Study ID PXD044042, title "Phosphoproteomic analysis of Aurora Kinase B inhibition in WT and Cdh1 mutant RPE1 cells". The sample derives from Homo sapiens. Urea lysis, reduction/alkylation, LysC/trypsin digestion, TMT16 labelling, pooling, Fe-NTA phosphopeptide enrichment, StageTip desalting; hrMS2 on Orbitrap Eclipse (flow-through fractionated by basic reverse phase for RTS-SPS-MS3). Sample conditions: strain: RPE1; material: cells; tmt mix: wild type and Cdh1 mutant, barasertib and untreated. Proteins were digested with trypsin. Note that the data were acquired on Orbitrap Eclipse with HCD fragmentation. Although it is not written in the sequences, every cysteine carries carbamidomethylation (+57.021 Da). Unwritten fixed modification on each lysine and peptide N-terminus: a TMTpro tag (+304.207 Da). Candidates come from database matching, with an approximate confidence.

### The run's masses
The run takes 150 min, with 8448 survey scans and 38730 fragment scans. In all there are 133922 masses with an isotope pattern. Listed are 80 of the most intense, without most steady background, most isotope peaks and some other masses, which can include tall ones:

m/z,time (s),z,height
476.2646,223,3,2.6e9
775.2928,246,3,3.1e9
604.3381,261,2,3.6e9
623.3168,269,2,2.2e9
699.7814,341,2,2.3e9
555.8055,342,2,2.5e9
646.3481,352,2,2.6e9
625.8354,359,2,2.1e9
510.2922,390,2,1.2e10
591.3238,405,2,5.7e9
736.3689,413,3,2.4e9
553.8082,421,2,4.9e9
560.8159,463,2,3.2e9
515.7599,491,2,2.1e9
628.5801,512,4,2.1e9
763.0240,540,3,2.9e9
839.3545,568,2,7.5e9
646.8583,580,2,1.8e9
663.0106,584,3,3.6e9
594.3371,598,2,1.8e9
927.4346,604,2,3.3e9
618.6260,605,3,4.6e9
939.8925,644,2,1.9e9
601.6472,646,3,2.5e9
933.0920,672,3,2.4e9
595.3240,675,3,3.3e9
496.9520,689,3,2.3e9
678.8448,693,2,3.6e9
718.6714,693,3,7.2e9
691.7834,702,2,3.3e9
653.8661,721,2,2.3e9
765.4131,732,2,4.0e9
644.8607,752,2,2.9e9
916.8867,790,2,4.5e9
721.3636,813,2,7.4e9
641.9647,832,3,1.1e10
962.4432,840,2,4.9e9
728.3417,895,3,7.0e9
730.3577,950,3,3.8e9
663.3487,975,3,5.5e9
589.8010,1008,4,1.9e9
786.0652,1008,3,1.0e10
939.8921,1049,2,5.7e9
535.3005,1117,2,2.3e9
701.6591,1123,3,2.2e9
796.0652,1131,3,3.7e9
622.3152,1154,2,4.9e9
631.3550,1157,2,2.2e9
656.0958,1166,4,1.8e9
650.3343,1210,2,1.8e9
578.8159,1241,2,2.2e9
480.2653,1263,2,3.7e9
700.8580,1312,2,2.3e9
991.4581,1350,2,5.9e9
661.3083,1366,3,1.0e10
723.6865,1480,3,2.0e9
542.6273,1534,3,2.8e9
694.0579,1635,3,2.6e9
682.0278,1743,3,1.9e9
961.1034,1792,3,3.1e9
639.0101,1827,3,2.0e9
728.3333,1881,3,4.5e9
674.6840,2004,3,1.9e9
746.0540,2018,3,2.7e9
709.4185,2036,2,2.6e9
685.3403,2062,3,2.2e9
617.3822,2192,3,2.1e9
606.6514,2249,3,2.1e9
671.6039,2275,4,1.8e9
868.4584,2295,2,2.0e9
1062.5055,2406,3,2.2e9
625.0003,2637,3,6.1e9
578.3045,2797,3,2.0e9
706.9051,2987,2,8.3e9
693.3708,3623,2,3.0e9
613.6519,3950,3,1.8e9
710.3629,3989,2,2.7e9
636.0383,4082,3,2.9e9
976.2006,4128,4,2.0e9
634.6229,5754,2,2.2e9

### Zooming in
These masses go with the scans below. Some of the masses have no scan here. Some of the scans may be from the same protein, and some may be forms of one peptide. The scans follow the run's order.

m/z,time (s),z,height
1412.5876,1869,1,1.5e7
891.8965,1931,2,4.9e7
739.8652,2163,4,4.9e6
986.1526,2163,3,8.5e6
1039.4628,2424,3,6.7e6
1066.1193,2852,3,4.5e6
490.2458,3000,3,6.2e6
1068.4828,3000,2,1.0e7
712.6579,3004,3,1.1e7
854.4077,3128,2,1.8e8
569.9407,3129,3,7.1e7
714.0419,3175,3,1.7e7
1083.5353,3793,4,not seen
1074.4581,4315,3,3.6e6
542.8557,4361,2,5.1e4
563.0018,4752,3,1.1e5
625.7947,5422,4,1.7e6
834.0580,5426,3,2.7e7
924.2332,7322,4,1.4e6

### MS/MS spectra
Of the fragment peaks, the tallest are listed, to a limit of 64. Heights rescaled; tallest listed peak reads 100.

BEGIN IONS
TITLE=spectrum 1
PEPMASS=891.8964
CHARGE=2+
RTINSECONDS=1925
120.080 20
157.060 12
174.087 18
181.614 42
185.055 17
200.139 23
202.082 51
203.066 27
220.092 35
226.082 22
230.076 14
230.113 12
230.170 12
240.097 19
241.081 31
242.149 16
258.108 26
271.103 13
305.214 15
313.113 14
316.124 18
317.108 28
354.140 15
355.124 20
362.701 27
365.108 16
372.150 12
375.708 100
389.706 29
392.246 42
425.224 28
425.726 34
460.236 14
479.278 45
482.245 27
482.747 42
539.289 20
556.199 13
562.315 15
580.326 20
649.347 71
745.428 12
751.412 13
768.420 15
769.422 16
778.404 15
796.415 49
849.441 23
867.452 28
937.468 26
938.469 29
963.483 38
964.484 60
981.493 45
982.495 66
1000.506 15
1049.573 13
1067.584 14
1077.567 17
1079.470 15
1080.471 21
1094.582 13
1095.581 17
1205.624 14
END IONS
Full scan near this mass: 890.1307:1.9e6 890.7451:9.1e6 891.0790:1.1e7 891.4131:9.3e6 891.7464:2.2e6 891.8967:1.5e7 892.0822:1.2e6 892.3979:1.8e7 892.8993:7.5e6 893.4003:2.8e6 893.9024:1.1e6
Hits: {"SSTS[+79.9663]FANIQENSN": 0.98}
Protein: Osteopetrosis-associated transmembrane protein 1 (OSTM1, Q86WC4)
Peaks accounted for:
220.092,y2
392.246,b1
479.278,b2
580.326,b3
1079.470,b7
202.082,y2-18
203.066,y2-17
316.124,y3-18
317.108,y3-17
562.315,b3-18
649.347,b4-98
796.415,b5-98
867.452,b6-98
981.493,b7-98
1094.582,b8-98
354.140,int. QEN-18
372.150,int. QEN
120.080,immonium F
305.214,tag ion
1095.581,b8-98 isotope

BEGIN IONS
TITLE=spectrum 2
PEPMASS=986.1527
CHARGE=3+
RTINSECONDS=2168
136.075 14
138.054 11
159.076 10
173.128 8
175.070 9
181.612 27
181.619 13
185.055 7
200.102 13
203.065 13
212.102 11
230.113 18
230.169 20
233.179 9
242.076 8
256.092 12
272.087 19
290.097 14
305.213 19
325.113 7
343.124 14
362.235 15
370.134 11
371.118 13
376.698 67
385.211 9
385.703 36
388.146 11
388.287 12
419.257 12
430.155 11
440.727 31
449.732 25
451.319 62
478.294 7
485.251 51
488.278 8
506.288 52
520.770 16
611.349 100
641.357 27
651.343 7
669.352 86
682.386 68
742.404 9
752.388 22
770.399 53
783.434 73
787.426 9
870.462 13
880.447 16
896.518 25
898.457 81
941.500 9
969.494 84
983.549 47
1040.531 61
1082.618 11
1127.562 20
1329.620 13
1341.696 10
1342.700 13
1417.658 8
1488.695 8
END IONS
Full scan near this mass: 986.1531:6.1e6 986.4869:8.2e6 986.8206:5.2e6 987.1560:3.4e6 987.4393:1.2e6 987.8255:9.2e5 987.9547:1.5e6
Hits: {"GGSYTQAASSDSAQGSDVSLTACK": 0.99}
Protein: HLA class I histocompatibility antigen, A alpha chain (HLA-A, P04439)
Peaks accounted for:
451.319,y1
611.349,y2
682.386,y3
783.434,y4
896.518,y5
983.549,y6
1082.618,y7
1341.696,y10
362.235,b1
419.257,b2
506.288,b3
669.352,b4
770.399,b5
898.457,b6
969.494,b7
1040.531,b8
1127.562,b9
1329.620,b11
488.278,b3-18
651.343,b4-18
752.388,b5-18
880.447,b6-18
478.294,a3
641.357,a4
742.404,a5
870.462,a6
941.500,a7
159.076,int. AS
175.070,int. SS
185.055,int. SD-18
200.102,int. QA
203.065,int. SD
212.102,int. TQ-18
230.113,int. TQ
272.087,int. SSD-18
290.097,int. SSD
388.146,int. QGSD
136.075,immonium Y
305.213,tag ion
1342.700,y10 isotope

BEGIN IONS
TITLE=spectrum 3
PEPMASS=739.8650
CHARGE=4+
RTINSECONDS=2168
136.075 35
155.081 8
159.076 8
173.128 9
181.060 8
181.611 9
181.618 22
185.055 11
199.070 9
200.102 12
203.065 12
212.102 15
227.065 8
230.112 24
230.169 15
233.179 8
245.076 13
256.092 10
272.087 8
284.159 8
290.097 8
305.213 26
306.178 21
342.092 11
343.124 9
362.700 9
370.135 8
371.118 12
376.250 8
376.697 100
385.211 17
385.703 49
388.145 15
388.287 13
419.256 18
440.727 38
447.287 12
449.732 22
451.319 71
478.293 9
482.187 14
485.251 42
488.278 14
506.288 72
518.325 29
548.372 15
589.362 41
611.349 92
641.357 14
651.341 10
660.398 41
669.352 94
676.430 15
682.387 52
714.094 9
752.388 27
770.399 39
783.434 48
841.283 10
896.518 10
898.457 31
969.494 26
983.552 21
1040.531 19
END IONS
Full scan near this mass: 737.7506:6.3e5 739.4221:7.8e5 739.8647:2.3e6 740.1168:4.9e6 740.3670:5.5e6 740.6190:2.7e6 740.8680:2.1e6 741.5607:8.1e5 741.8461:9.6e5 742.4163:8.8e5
The same neutral mass as scan 2, in a different charge state and at about the same time. Recurring here: scan 2's b7, b8, y1, y2, y3, y4, y5 and y6.
Hits: {"GGSYTQAASSDSAQGSDVSLTACK": 0.99}
Protein: HLA class I histocompatibility antigen, A alpha chain (HLA-A, P04439)
Peaks accounted for:
451.319,y1
611.349,y2
306.178,y2^2+
682.387,y3
783.434,y4
896.518,y5
983.552,y6
419.256,b2
506.288,b3
669.352,b4
770.399,b5
898.457,b6
969.494,b7
1040.531,b8
488.278,b3-18
651.341,b4-18
752.388,b5-18
478.293,a3
641.357,a4
159.076,int. AS
185.055,int. SD-18
200.102,int. QA
203.065,int. SD
212.102,int. TQ-18
230.112,int. TQ
272.087,int. SSD-18
290.097,int. SSD
388.145,int. QGSD
136.075,immonium Y
305.213,tag ion

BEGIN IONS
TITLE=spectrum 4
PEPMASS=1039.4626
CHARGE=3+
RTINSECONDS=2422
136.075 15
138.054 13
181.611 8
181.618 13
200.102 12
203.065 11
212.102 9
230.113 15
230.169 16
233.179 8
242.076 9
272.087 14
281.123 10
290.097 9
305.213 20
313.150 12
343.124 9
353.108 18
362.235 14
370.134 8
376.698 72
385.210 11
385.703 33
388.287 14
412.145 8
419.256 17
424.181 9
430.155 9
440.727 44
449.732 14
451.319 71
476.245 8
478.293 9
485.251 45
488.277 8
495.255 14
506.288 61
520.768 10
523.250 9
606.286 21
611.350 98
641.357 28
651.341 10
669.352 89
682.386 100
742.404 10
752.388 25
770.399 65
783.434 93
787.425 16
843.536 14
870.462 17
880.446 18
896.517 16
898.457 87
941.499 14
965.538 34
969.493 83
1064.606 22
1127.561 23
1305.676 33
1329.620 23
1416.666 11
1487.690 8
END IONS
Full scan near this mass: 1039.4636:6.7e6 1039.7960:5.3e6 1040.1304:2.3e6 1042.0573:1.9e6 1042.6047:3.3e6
Relative to scan 2, this peptide measures about 159.93 Da heavier. The peaks in common include scan 2's b7, b9, b11, y1, y2, y3, y4 and y5.
Hits: {"GGSYTQAASSDSAQGS[+79.9663]DVS[+79.9663]LTACK": 0.95}
Protein: HLA class I histocompatibility antigen, A alpha chain (HLA-A, P04439)
Peaks accounted for:
451.319,y1
611.350,y2
682.386,y3
783.434,y4
896.517,y5
362.235,b1
419.256,b2
506.288,b3
669.352,b4
770.399,b5
898.457,b6
969.493,b7
1127.561,b9
1329.620,b11
1416.666,b12
1487.690,b13
965.538,y6-98
1064.606,y7-98
488.277,b3-18
651.341,b4-18
752.388,b5-18
880.446,b6-18
478.293,a3
641.357,a4
742.404,a5
870.462,a6
941.499,a7
200.102,int. QA
203.065,int. SD
212.102,int. TQ-18
230.113,int. TQ
272.087,int. SSD-18
290.097,int. SSD
136.075,immonium Y
305.213,tag ion

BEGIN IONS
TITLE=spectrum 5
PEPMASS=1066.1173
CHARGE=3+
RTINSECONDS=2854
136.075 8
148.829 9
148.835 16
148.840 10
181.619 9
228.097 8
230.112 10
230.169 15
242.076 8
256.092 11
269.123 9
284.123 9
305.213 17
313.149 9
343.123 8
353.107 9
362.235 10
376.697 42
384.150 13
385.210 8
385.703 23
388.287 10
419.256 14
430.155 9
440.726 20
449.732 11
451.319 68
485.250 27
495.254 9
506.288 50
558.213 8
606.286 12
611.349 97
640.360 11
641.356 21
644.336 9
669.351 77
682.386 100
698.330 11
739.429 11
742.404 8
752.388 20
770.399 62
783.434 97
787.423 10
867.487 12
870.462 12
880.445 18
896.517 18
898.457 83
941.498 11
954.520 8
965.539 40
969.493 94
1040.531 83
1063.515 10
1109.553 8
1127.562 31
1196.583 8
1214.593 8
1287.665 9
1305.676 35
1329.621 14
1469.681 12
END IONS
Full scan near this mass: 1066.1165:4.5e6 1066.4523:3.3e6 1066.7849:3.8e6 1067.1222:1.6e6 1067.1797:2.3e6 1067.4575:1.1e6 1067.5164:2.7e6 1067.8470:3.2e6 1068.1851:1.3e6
Against scan 4, this peptide measures about 79.96 Da heavier. Recurring here: that scan's b7, b9, b11, y1, y2, y3, y4 and y5.
Hits: {"GGSYTQAASSDS[+79.9663]AQGS[+79.9663]DVS[+79.9663]LTACK": 0.90}
Protein: HLA class I histocompatibility antigen, A alpha chain (HLA-A, P04439)
Peaks accounted for:
451.319,y1
611.349,y2
682.386,y3
783.434,y4
896.517,y5
1063.515,y6
362.235,b1
419.256,b2
506.288,b3
669.351,b4
770.399,b5
898.457,b6
969.493,b7
1040.531,b8
1127.562,b9
1214.593,b10
1329.621,b11
965.539,y6-98
752.388,b5-18
880.445,b6-18
1109.553,b9-18
1196.583,b10-18
1469.681,b13-98
641.356,a4
742.404,a5
870.462,a6
941.498,a7
230.112,int. TQ
136.075,immonium Y
305.213,tag ion

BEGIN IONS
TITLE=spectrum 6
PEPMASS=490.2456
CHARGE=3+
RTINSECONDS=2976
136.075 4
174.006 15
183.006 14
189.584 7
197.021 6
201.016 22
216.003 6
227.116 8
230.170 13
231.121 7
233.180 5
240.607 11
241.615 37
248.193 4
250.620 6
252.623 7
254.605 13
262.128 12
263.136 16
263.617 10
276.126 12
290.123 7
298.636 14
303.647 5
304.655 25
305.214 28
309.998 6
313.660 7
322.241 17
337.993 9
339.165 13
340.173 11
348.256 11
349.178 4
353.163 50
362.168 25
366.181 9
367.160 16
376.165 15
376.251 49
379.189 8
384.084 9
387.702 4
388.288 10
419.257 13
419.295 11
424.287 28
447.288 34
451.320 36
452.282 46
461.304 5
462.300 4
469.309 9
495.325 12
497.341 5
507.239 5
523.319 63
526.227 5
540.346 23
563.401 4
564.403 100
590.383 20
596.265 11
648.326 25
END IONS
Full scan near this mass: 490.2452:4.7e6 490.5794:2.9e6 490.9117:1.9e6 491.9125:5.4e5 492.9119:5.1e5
Hits: no confident match

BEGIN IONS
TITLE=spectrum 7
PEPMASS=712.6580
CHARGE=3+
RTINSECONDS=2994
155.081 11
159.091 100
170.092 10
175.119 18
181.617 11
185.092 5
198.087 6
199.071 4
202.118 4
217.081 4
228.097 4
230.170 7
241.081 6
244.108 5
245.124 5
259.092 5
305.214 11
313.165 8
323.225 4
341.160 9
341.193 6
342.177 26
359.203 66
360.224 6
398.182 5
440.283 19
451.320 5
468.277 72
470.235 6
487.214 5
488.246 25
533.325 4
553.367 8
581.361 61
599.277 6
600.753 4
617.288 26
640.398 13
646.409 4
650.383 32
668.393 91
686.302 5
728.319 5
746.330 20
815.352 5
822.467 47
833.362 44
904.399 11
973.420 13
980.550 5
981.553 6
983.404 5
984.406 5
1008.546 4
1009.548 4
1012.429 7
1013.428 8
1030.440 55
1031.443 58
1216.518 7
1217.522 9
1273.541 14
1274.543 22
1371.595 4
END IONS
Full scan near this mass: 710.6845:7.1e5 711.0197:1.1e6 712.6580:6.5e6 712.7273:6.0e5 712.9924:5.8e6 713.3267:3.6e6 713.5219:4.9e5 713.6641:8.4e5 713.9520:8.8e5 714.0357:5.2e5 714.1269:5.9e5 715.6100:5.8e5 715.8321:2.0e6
Hits: {"YLSPGWGS[+79.9663]ASEEEPSR": 0.99}
Protein: La-related protein 6 (LARP6, Q9BRS8)
Peaks accounted for:
175.119,y1
359.203,y3
488.246,y4
617.288,y5
746.330,y6
833.362,y7
904.399,y8
468.277,b1
581.361,b2
668.393,b3
822.467,b5
1008.546,b6
245.124,y2-17
341.193,y3-18
342.177,y3-17
470.235,y4-18
599.277,y5-18
728.319,y6-18
815.352,y7-18
973.420,y9-98
487.214,y9-98^2+
1030.440,y10-98
1216.518,y11-98
1273.541,y12-98
650.383,b3-18
440.283,a1
553.367,a2
640.398,a3
980.550,a6
155.081,int. PG
185.092,int. SP
199.071,int. SE-18
217.081,int. SE
241.081,int. EE-18
244.108,int. GW
259.092,int. EE
341.160,int. PGW
398.182,int. PGWG
159.091,immonium W
305.214,tag ion
981.553,a6 isotope
1009.548,b6 isotope
1031.443,y10-98 isotope
1217.522,y11-98 isotope

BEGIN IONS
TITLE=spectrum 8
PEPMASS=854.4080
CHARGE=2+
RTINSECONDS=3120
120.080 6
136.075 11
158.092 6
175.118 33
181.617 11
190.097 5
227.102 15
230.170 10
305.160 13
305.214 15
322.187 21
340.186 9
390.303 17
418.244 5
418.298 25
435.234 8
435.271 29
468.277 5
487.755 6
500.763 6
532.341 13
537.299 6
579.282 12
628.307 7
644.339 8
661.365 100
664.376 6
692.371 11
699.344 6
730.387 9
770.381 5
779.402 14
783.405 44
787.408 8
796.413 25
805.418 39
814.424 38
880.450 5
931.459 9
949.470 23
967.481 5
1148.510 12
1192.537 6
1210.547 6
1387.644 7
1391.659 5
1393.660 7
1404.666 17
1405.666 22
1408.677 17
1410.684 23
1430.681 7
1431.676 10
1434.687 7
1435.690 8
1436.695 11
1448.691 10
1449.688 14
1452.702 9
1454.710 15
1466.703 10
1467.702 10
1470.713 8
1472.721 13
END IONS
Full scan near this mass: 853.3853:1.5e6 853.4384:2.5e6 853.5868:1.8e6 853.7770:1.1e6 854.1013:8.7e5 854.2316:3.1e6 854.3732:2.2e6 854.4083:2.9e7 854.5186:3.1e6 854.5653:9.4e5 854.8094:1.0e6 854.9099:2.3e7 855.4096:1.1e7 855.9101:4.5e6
Hits: {"LNCSTS[+79.9663]PEIFR": 0.99}
Protein: La-related protein 6 (LARP6, Q9BRS8)
Peaks accounted for:
175.118,y1
322.187,y2
435.271,y3
661.365,y5
418.298,b1
532.341,b2
692.371,b3
779.402,b4
880.450,b5
158.092,y1-17
305.160,y2-17
418.244,y3-17
644.339,y5-17
730.387,y6-98
1192.537,y10-98
949.470,b6-98
390.303,a1
664.376,a3
805.418,parent-98^2+
227.102,int. PE
340.186,int. PEI
120.080,immonium F
305.214,tag ion

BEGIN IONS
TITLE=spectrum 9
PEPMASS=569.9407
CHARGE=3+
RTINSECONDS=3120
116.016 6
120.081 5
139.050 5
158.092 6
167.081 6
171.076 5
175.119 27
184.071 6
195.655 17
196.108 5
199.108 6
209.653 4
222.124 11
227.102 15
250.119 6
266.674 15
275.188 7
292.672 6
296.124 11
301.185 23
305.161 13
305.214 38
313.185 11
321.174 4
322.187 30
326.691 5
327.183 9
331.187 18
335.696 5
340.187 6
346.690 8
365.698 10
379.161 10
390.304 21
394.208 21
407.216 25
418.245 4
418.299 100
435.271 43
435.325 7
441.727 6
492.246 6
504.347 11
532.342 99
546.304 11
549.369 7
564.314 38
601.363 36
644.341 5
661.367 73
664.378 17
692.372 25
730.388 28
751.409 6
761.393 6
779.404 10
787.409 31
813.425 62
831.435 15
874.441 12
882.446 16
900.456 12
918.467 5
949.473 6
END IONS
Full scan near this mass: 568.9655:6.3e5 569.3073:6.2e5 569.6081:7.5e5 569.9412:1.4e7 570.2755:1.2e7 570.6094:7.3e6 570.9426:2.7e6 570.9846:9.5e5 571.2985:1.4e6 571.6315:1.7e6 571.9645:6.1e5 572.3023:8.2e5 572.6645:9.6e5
The same neutral mass as scan 8, in a different charge state and at about the same time. Shared peaks include scan 8's b1, b2, b3, b4, y1, y2, y3 and y5.
Hits: {"LNCSTS[+79.9663]PEIFR": 0.98}
Protein: La-related protein 6 (LARP6, Q9BRS8)
Peaks accounted for:
175.119,y1
322.187,y2
435.271,y3
564.314,y4
661.367,y5
331.187,y5^2+
418.299,b1
532.342,b2
692.372,b3
779.404,b4
158.092,y1-17
305.161,y2-17
418.245,y3-17
546.304,y4-18
644.341,y5-17
730.388,y6-98
365.698,y6-98^2+
831.435,y7-98
918.467,y8-98
761.393,b4-18
949.473,b6-98
390.304,a1
504.347,a2
664.378,a3
751.409,a4
199.108,int. PE-28
227.102,int. PE
340.187,int. PEI
120.081,immonium F
305.214,tag ion

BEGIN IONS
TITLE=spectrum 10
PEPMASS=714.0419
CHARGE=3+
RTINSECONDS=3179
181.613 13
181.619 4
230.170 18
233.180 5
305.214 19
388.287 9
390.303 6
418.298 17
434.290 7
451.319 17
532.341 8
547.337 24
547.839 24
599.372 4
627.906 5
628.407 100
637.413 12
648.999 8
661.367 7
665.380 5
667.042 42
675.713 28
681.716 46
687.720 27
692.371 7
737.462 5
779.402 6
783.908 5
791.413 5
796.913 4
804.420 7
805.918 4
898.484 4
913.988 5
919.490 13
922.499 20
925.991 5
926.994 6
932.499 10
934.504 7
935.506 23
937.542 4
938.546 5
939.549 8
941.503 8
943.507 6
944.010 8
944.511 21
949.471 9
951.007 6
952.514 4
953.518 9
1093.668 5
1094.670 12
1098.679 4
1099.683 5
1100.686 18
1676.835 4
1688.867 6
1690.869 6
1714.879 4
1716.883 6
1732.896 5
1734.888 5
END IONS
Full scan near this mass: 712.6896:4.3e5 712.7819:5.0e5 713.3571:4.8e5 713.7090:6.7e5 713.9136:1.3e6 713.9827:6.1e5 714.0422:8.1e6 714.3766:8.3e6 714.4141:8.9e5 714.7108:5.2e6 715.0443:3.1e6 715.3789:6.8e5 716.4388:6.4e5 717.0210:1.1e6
Compared with scan 8, the neutral mass is about 432.30 Da heavier. The peaks in common include that scan's b1, b2, b3 and b4. Shifted by that mass: scan 8's y5 to 1093.668 (y6 here).
Hits: {"LNCSTS[+79.9663]PEIFRK": 0.80, "LNCST[+79.9663]SPEIFRK": 0.10}
Protein: La-related protein 6 (LARP6, Q9BRS8)
Peaks accounted for under the best match:
451.319,y1
434.290,y4^2+
1093.668,y6
547.337,y6^2+
418.298,b1
532.341,b2
692.371,b3
779.402,b4
737.462,y3-17
949.471,b6-98
390.303,a1
305.214,tag ion
547.839,y6^2+ isotope

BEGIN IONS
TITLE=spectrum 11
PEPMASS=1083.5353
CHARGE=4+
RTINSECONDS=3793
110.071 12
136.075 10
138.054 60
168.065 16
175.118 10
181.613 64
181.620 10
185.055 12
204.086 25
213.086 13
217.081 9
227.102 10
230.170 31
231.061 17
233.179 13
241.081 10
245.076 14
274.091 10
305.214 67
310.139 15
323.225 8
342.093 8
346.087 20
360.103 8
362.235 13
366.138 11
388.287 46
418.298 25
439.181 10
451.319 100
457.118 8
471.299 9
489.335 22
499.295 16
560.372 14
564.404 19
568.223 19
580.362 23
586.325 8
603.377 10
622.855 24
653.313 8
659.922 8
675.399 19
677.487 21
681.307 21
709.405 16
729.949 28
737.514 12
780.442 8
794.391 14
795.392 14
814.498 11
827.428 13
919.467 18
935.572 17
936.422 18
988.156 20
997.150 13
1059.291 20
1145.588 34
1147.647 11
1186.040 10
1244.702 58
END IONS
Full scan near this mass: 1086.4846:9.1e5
Hits: {"GHSGTTAS[+79.9663]GGENEREDLEQEWKPPDEELIK": 0.50, "GHSGT[+79.9663]TASGGENEREDLEQEWKPPDEELIK": 0.20, "GHSGTT[+79.9663]ASGGENEREDLEQEWKPPDEELIK": 0.20}
Protein: La-related protein 6 (LARP6, Q9BRS8)
Peaks accounted for under the best match:
451.319,y1
564.404,y2
677.487,y3
935.572,y5
1147.647,y7
1244.702,y8
622.855,y8^2+
362.235,b1
499.295,b2
586.325,b3
827.428,b6-18
936.422,b16-98^2+
1186.040,b20-98^2+
471.299,a2
310.139,int. PPD
439.181,int. PPDE
568.223,int. PPDEE
681.307,int. PPDEEL
110.071,immonium H
305.214,tag ion

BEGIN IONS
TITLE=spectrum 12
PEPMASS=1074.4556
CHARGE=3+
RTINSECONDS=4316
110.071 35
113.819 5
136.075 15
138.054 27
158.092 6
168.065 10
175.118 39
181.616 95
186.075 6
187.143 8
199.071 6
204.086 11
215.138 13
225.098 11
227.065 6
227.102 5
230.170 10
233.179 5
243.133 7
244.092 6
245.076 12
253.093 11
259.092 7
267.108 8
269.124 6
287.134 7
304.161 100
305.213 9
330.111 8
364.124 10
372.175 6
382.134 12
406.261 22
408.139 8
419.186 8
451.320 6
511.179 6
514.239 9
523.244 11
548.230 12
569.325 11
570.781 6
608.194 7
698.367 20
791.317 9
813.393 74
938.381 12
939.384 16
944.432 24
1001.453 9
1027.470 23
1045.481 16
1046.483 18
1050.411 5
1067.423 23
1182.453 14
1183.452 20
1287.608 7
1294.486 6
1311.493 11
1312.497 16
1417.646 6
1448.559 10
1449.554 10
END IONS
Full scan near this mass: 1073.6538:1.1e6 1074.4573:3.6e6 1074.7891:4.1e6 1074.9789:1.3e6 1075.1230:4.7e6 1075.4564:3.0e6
Hits: {"TYEDMTLEELEDHEDEFNEEDER": 0.99}
Protein: Phosducin-like protein 3 (PDCL3, Q9H2J4)
Peaks accounted for:
175.118,y1
304.161,y2
419.186,y3
548.230,y4
791.317,y6
938.381,y7
1067.423,y8
1182.453,y9
1311.493,y10
1448.559,y11
406.261,b1
569.325,b2
698.367,b3
813.393,b4
944.432,b5
1045.481,b6
1287.608,b8
158.092,y1-17
287.134,y2-17
1027.470,b6-18
187.143,int. TL-28
215.138,int. TL
225.098,int. DH-28
227.065,int. ED-18
243.133,int. LE
244.092,int. NE
245.076,int. ED
253.093,int. DH
259.092,int. EE
267.108,int. HE
364.124,int. EDH-18
372.175,int. LEE
382.134,int. EDH
408.139,int. YED
511.179,int. EDHE
110.071,immonium H
136.075,immonium Y
305.213,tag ion
1046.483,b6 isotope
1183.452,y9 isotope
1312.497,y10 isotope
1449.554,y11 isotope

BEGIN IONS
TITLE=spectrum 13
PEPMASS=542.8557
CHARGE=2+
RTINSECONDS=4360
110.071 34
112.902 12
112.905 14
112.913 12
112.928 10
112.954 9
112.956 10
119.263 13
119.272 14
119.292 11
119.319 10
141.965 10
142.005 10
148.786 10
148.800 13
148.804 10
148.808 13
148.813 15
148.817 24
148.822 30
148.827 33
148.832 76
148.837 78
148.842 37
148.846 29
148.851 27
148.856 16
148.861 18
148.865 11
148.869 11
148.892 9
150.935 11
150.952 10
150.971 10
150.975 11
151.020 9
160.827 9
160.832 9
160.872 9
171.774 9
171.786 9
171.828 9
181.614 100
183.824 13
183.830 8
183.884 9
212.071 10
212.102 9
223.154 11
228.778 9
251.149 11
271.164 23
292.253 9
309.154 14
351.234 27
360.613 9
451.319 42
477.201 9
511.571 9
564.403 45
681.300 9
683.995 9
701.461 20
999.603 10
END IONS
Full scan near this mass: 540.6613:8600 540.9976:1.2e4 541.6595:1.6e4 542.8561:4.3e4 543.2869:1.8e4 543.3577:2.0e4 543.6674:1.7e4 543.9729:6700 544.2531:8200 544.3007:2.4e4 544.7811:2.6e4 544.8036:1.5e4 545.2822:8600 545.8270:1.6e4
Hits: none found

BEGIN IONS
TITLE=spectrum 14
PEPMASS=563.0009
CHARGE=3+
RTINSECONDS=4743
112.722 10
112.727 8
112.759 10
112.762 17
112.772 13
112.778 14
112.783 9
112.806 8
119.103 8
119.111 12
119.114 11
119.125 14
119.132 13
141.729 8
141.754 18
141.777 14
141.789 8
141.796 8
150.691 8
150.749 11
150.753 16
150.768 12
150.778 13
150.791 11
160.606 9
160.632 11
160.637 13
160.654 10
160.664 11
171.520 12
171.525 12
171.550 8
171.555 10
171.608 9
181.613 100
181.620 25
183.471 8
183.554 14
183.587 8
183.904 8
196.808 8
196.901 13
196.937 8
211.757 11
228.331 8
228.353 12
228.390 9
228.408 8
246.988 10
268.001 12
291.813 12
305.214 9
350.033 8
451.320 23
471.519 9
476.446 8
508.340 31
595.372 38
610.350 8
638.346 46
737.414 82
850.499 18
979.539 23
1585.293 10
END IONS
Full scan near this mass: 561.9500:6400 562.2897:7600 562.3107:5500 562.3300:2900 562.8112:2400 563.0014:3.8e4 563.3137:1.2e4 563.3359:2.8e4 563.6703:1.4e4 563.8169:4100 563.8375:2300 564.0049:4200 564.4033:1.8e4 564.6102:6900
Hits: {"FGEVLEISGK": 0.99}
Protein: Phosducin-like protein 3 (PDCL3, Q9H2J4)
Peaks accounted for:
451.320,y1
508.340,y2
595.372,y3
638.346,b3
737.414,b4
850.499,b5
979.539,b6
610.350,a3
305.214,tag ion

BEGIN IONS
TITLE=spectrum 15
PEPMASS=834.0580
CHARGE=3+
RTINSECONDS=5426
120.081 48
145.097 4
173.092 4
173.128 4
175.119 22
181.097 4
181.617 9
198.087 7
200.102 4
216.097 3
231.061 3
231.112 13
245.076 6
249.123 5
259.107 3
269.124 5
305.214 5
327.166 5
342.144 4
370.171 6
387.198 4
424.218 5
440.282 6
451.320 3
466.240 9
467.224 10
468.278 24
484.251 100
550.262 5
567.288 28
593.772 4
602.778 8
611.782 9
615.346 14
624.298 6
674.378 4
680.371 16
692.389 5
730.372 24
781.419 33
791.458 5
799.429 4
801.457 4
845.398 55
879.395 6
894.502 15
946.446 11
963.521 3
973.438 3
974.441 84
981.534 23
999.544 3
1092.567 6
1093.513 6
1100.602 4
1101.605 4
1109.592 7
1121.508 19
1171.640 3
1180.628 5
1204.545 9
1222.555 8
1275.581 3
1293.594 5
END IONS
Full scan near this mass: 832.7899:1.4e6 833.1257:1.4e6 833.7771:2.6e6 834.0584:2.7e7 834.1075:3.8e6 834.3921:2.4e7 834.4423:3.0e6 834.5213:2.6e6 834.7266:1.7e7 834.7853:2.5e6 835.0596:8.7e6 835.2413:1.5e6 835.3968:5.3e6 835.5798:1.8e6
Hits: {"YFDDEFTAQSITIT[+79.9663]PPDR": 0.99}
Protein: RAC-beta serine/threonine-protein kinase (AKT2, P31751)
Peaks accounted for:
175.119,y1
387.198,y3
484.251,y4
879.395,y7
468.278,b1
615.346,b2
730.372,b3
845.398,b4
974.441,b5
1121.508,b6
1222.555,b7
1293.594,b8
370.171,y3-17
466.240,y4-18
467.224,y4-17
567.288,y5-98
680.371,y6-98
781.419,y7-98
894.502,y8-98
981.534,y9-98
1109.592,y10-98
1180.628,y11-98
1204.545,b7-18
1275.581,b8-18
440.282,a1
946.446,a5
1093.513,a6
145.097,int. TA-28
173.092,int. TA
198.087,int. QS-18
200.102,int. AQ
216.097,int. QS
231.061,int. DD
231.112,int. FT-18
245.076,int. DE
249.123,int. FT
120.081,immonium F
305.214,tag ion

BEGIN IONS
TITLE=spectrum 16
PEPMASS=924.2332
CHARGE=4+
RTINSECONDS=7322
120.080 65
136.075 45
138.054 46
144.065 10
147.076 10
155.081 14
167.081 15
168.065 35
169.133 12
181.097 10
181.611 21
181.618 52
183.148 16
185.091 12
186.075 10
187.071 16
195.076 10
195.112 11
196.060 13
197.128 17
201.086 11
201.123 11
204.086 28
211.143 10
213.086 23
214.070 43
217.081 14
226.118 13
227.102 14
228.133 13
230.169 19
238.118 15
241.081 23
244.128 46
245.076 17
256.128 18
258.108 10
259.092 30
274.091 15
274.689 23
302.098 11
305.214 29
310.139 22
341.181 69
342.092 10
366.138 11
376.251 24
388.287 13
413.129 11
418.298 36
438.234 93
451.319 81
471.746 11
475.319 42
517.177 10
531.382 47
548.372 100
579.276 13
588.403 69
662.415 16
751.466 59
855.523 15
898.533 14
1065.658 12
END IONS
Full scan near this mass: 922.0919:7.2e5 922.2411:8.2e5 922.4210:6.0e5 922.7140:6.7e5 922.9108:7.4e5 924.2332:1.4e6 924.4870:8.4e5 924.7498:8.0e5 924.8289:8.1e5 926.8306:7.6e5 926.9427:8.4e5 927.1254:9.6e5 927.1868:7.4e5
Hits: not identified

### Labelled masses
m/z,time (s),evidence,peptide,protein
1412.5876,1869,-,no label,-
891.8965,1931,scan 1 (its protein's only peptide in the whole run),SSTS[+79.9663]FANIQENSN,OSTM1 (rests on one peptide)
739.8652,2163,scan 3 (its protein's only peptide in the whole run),GGSYTQAASSDSAQGSDVSLTACK,HLA-A (rests on one peptide)
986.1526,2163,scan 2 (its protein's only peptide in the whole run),GGSYTQAASSDSAQGSDVSLTACK,HLA-A (rests on one peptide)
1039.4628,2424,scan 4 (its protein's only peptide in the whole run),GGSYTQAASSDSAQGS[+79.9663]DVS[+79.9663]LTACK,HLA-A (rests on one peptide)
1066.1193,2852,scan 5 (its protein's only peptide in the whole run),GGSYTQAASSDS[+79.9663]AQGS[+79.9663]DVS[+79.9663]LTACK,HLA-A (rests on one peptide)
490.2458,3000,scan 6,no label,-
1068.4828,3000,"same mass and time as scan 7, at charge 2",YLSPGWGS[+79.9663]ASEEEPSR,LARP6
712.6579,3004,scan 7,YLSPGWGS[+79.9663]ASEEEPSR,LARP6
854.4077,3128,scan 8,LNCSTS[+79.9663]PEIFR,LARP6
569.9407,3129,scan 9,LNCSTS[+79.9663]PEIFR,LARP6
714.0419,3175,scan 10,LNCSTS[+79.9663]PEIFRK (site uncertain),LARP6
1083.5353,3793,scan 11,GHSGTTAS[+79.9663]GGENEREDLEQEWKPPDEELIK (site uncertain),LARP6
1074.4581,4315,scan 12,TYEDMTLEELEDHEDEFNEEDER,PDCL3
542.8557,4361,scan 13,no label,-
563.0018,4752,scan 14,FGEVLEISGK,PDCL3
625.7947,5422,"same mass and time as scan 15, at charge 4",YFDDEFTAQSITIT[+79.9663]PPDR,AKT2
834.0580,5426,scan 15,YFDDEFTAQSITIT[+79.9663]PPDR,AKT2
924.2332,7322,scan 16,no label,-

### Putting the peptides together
- Scans 7, 8, 9, 10 and 11: 4 peptides of La-related protein 6 (LARP6, Q9BRS8). These scans cover residues 49-94 and 404-415 of its 491 residues.
- Scans 12 and 14: 2 peptides of Phosducin-like protein 3 (PDCL3, Q9H2J4). These scans cover residues 47-69 and 91-100 of its 239 residues.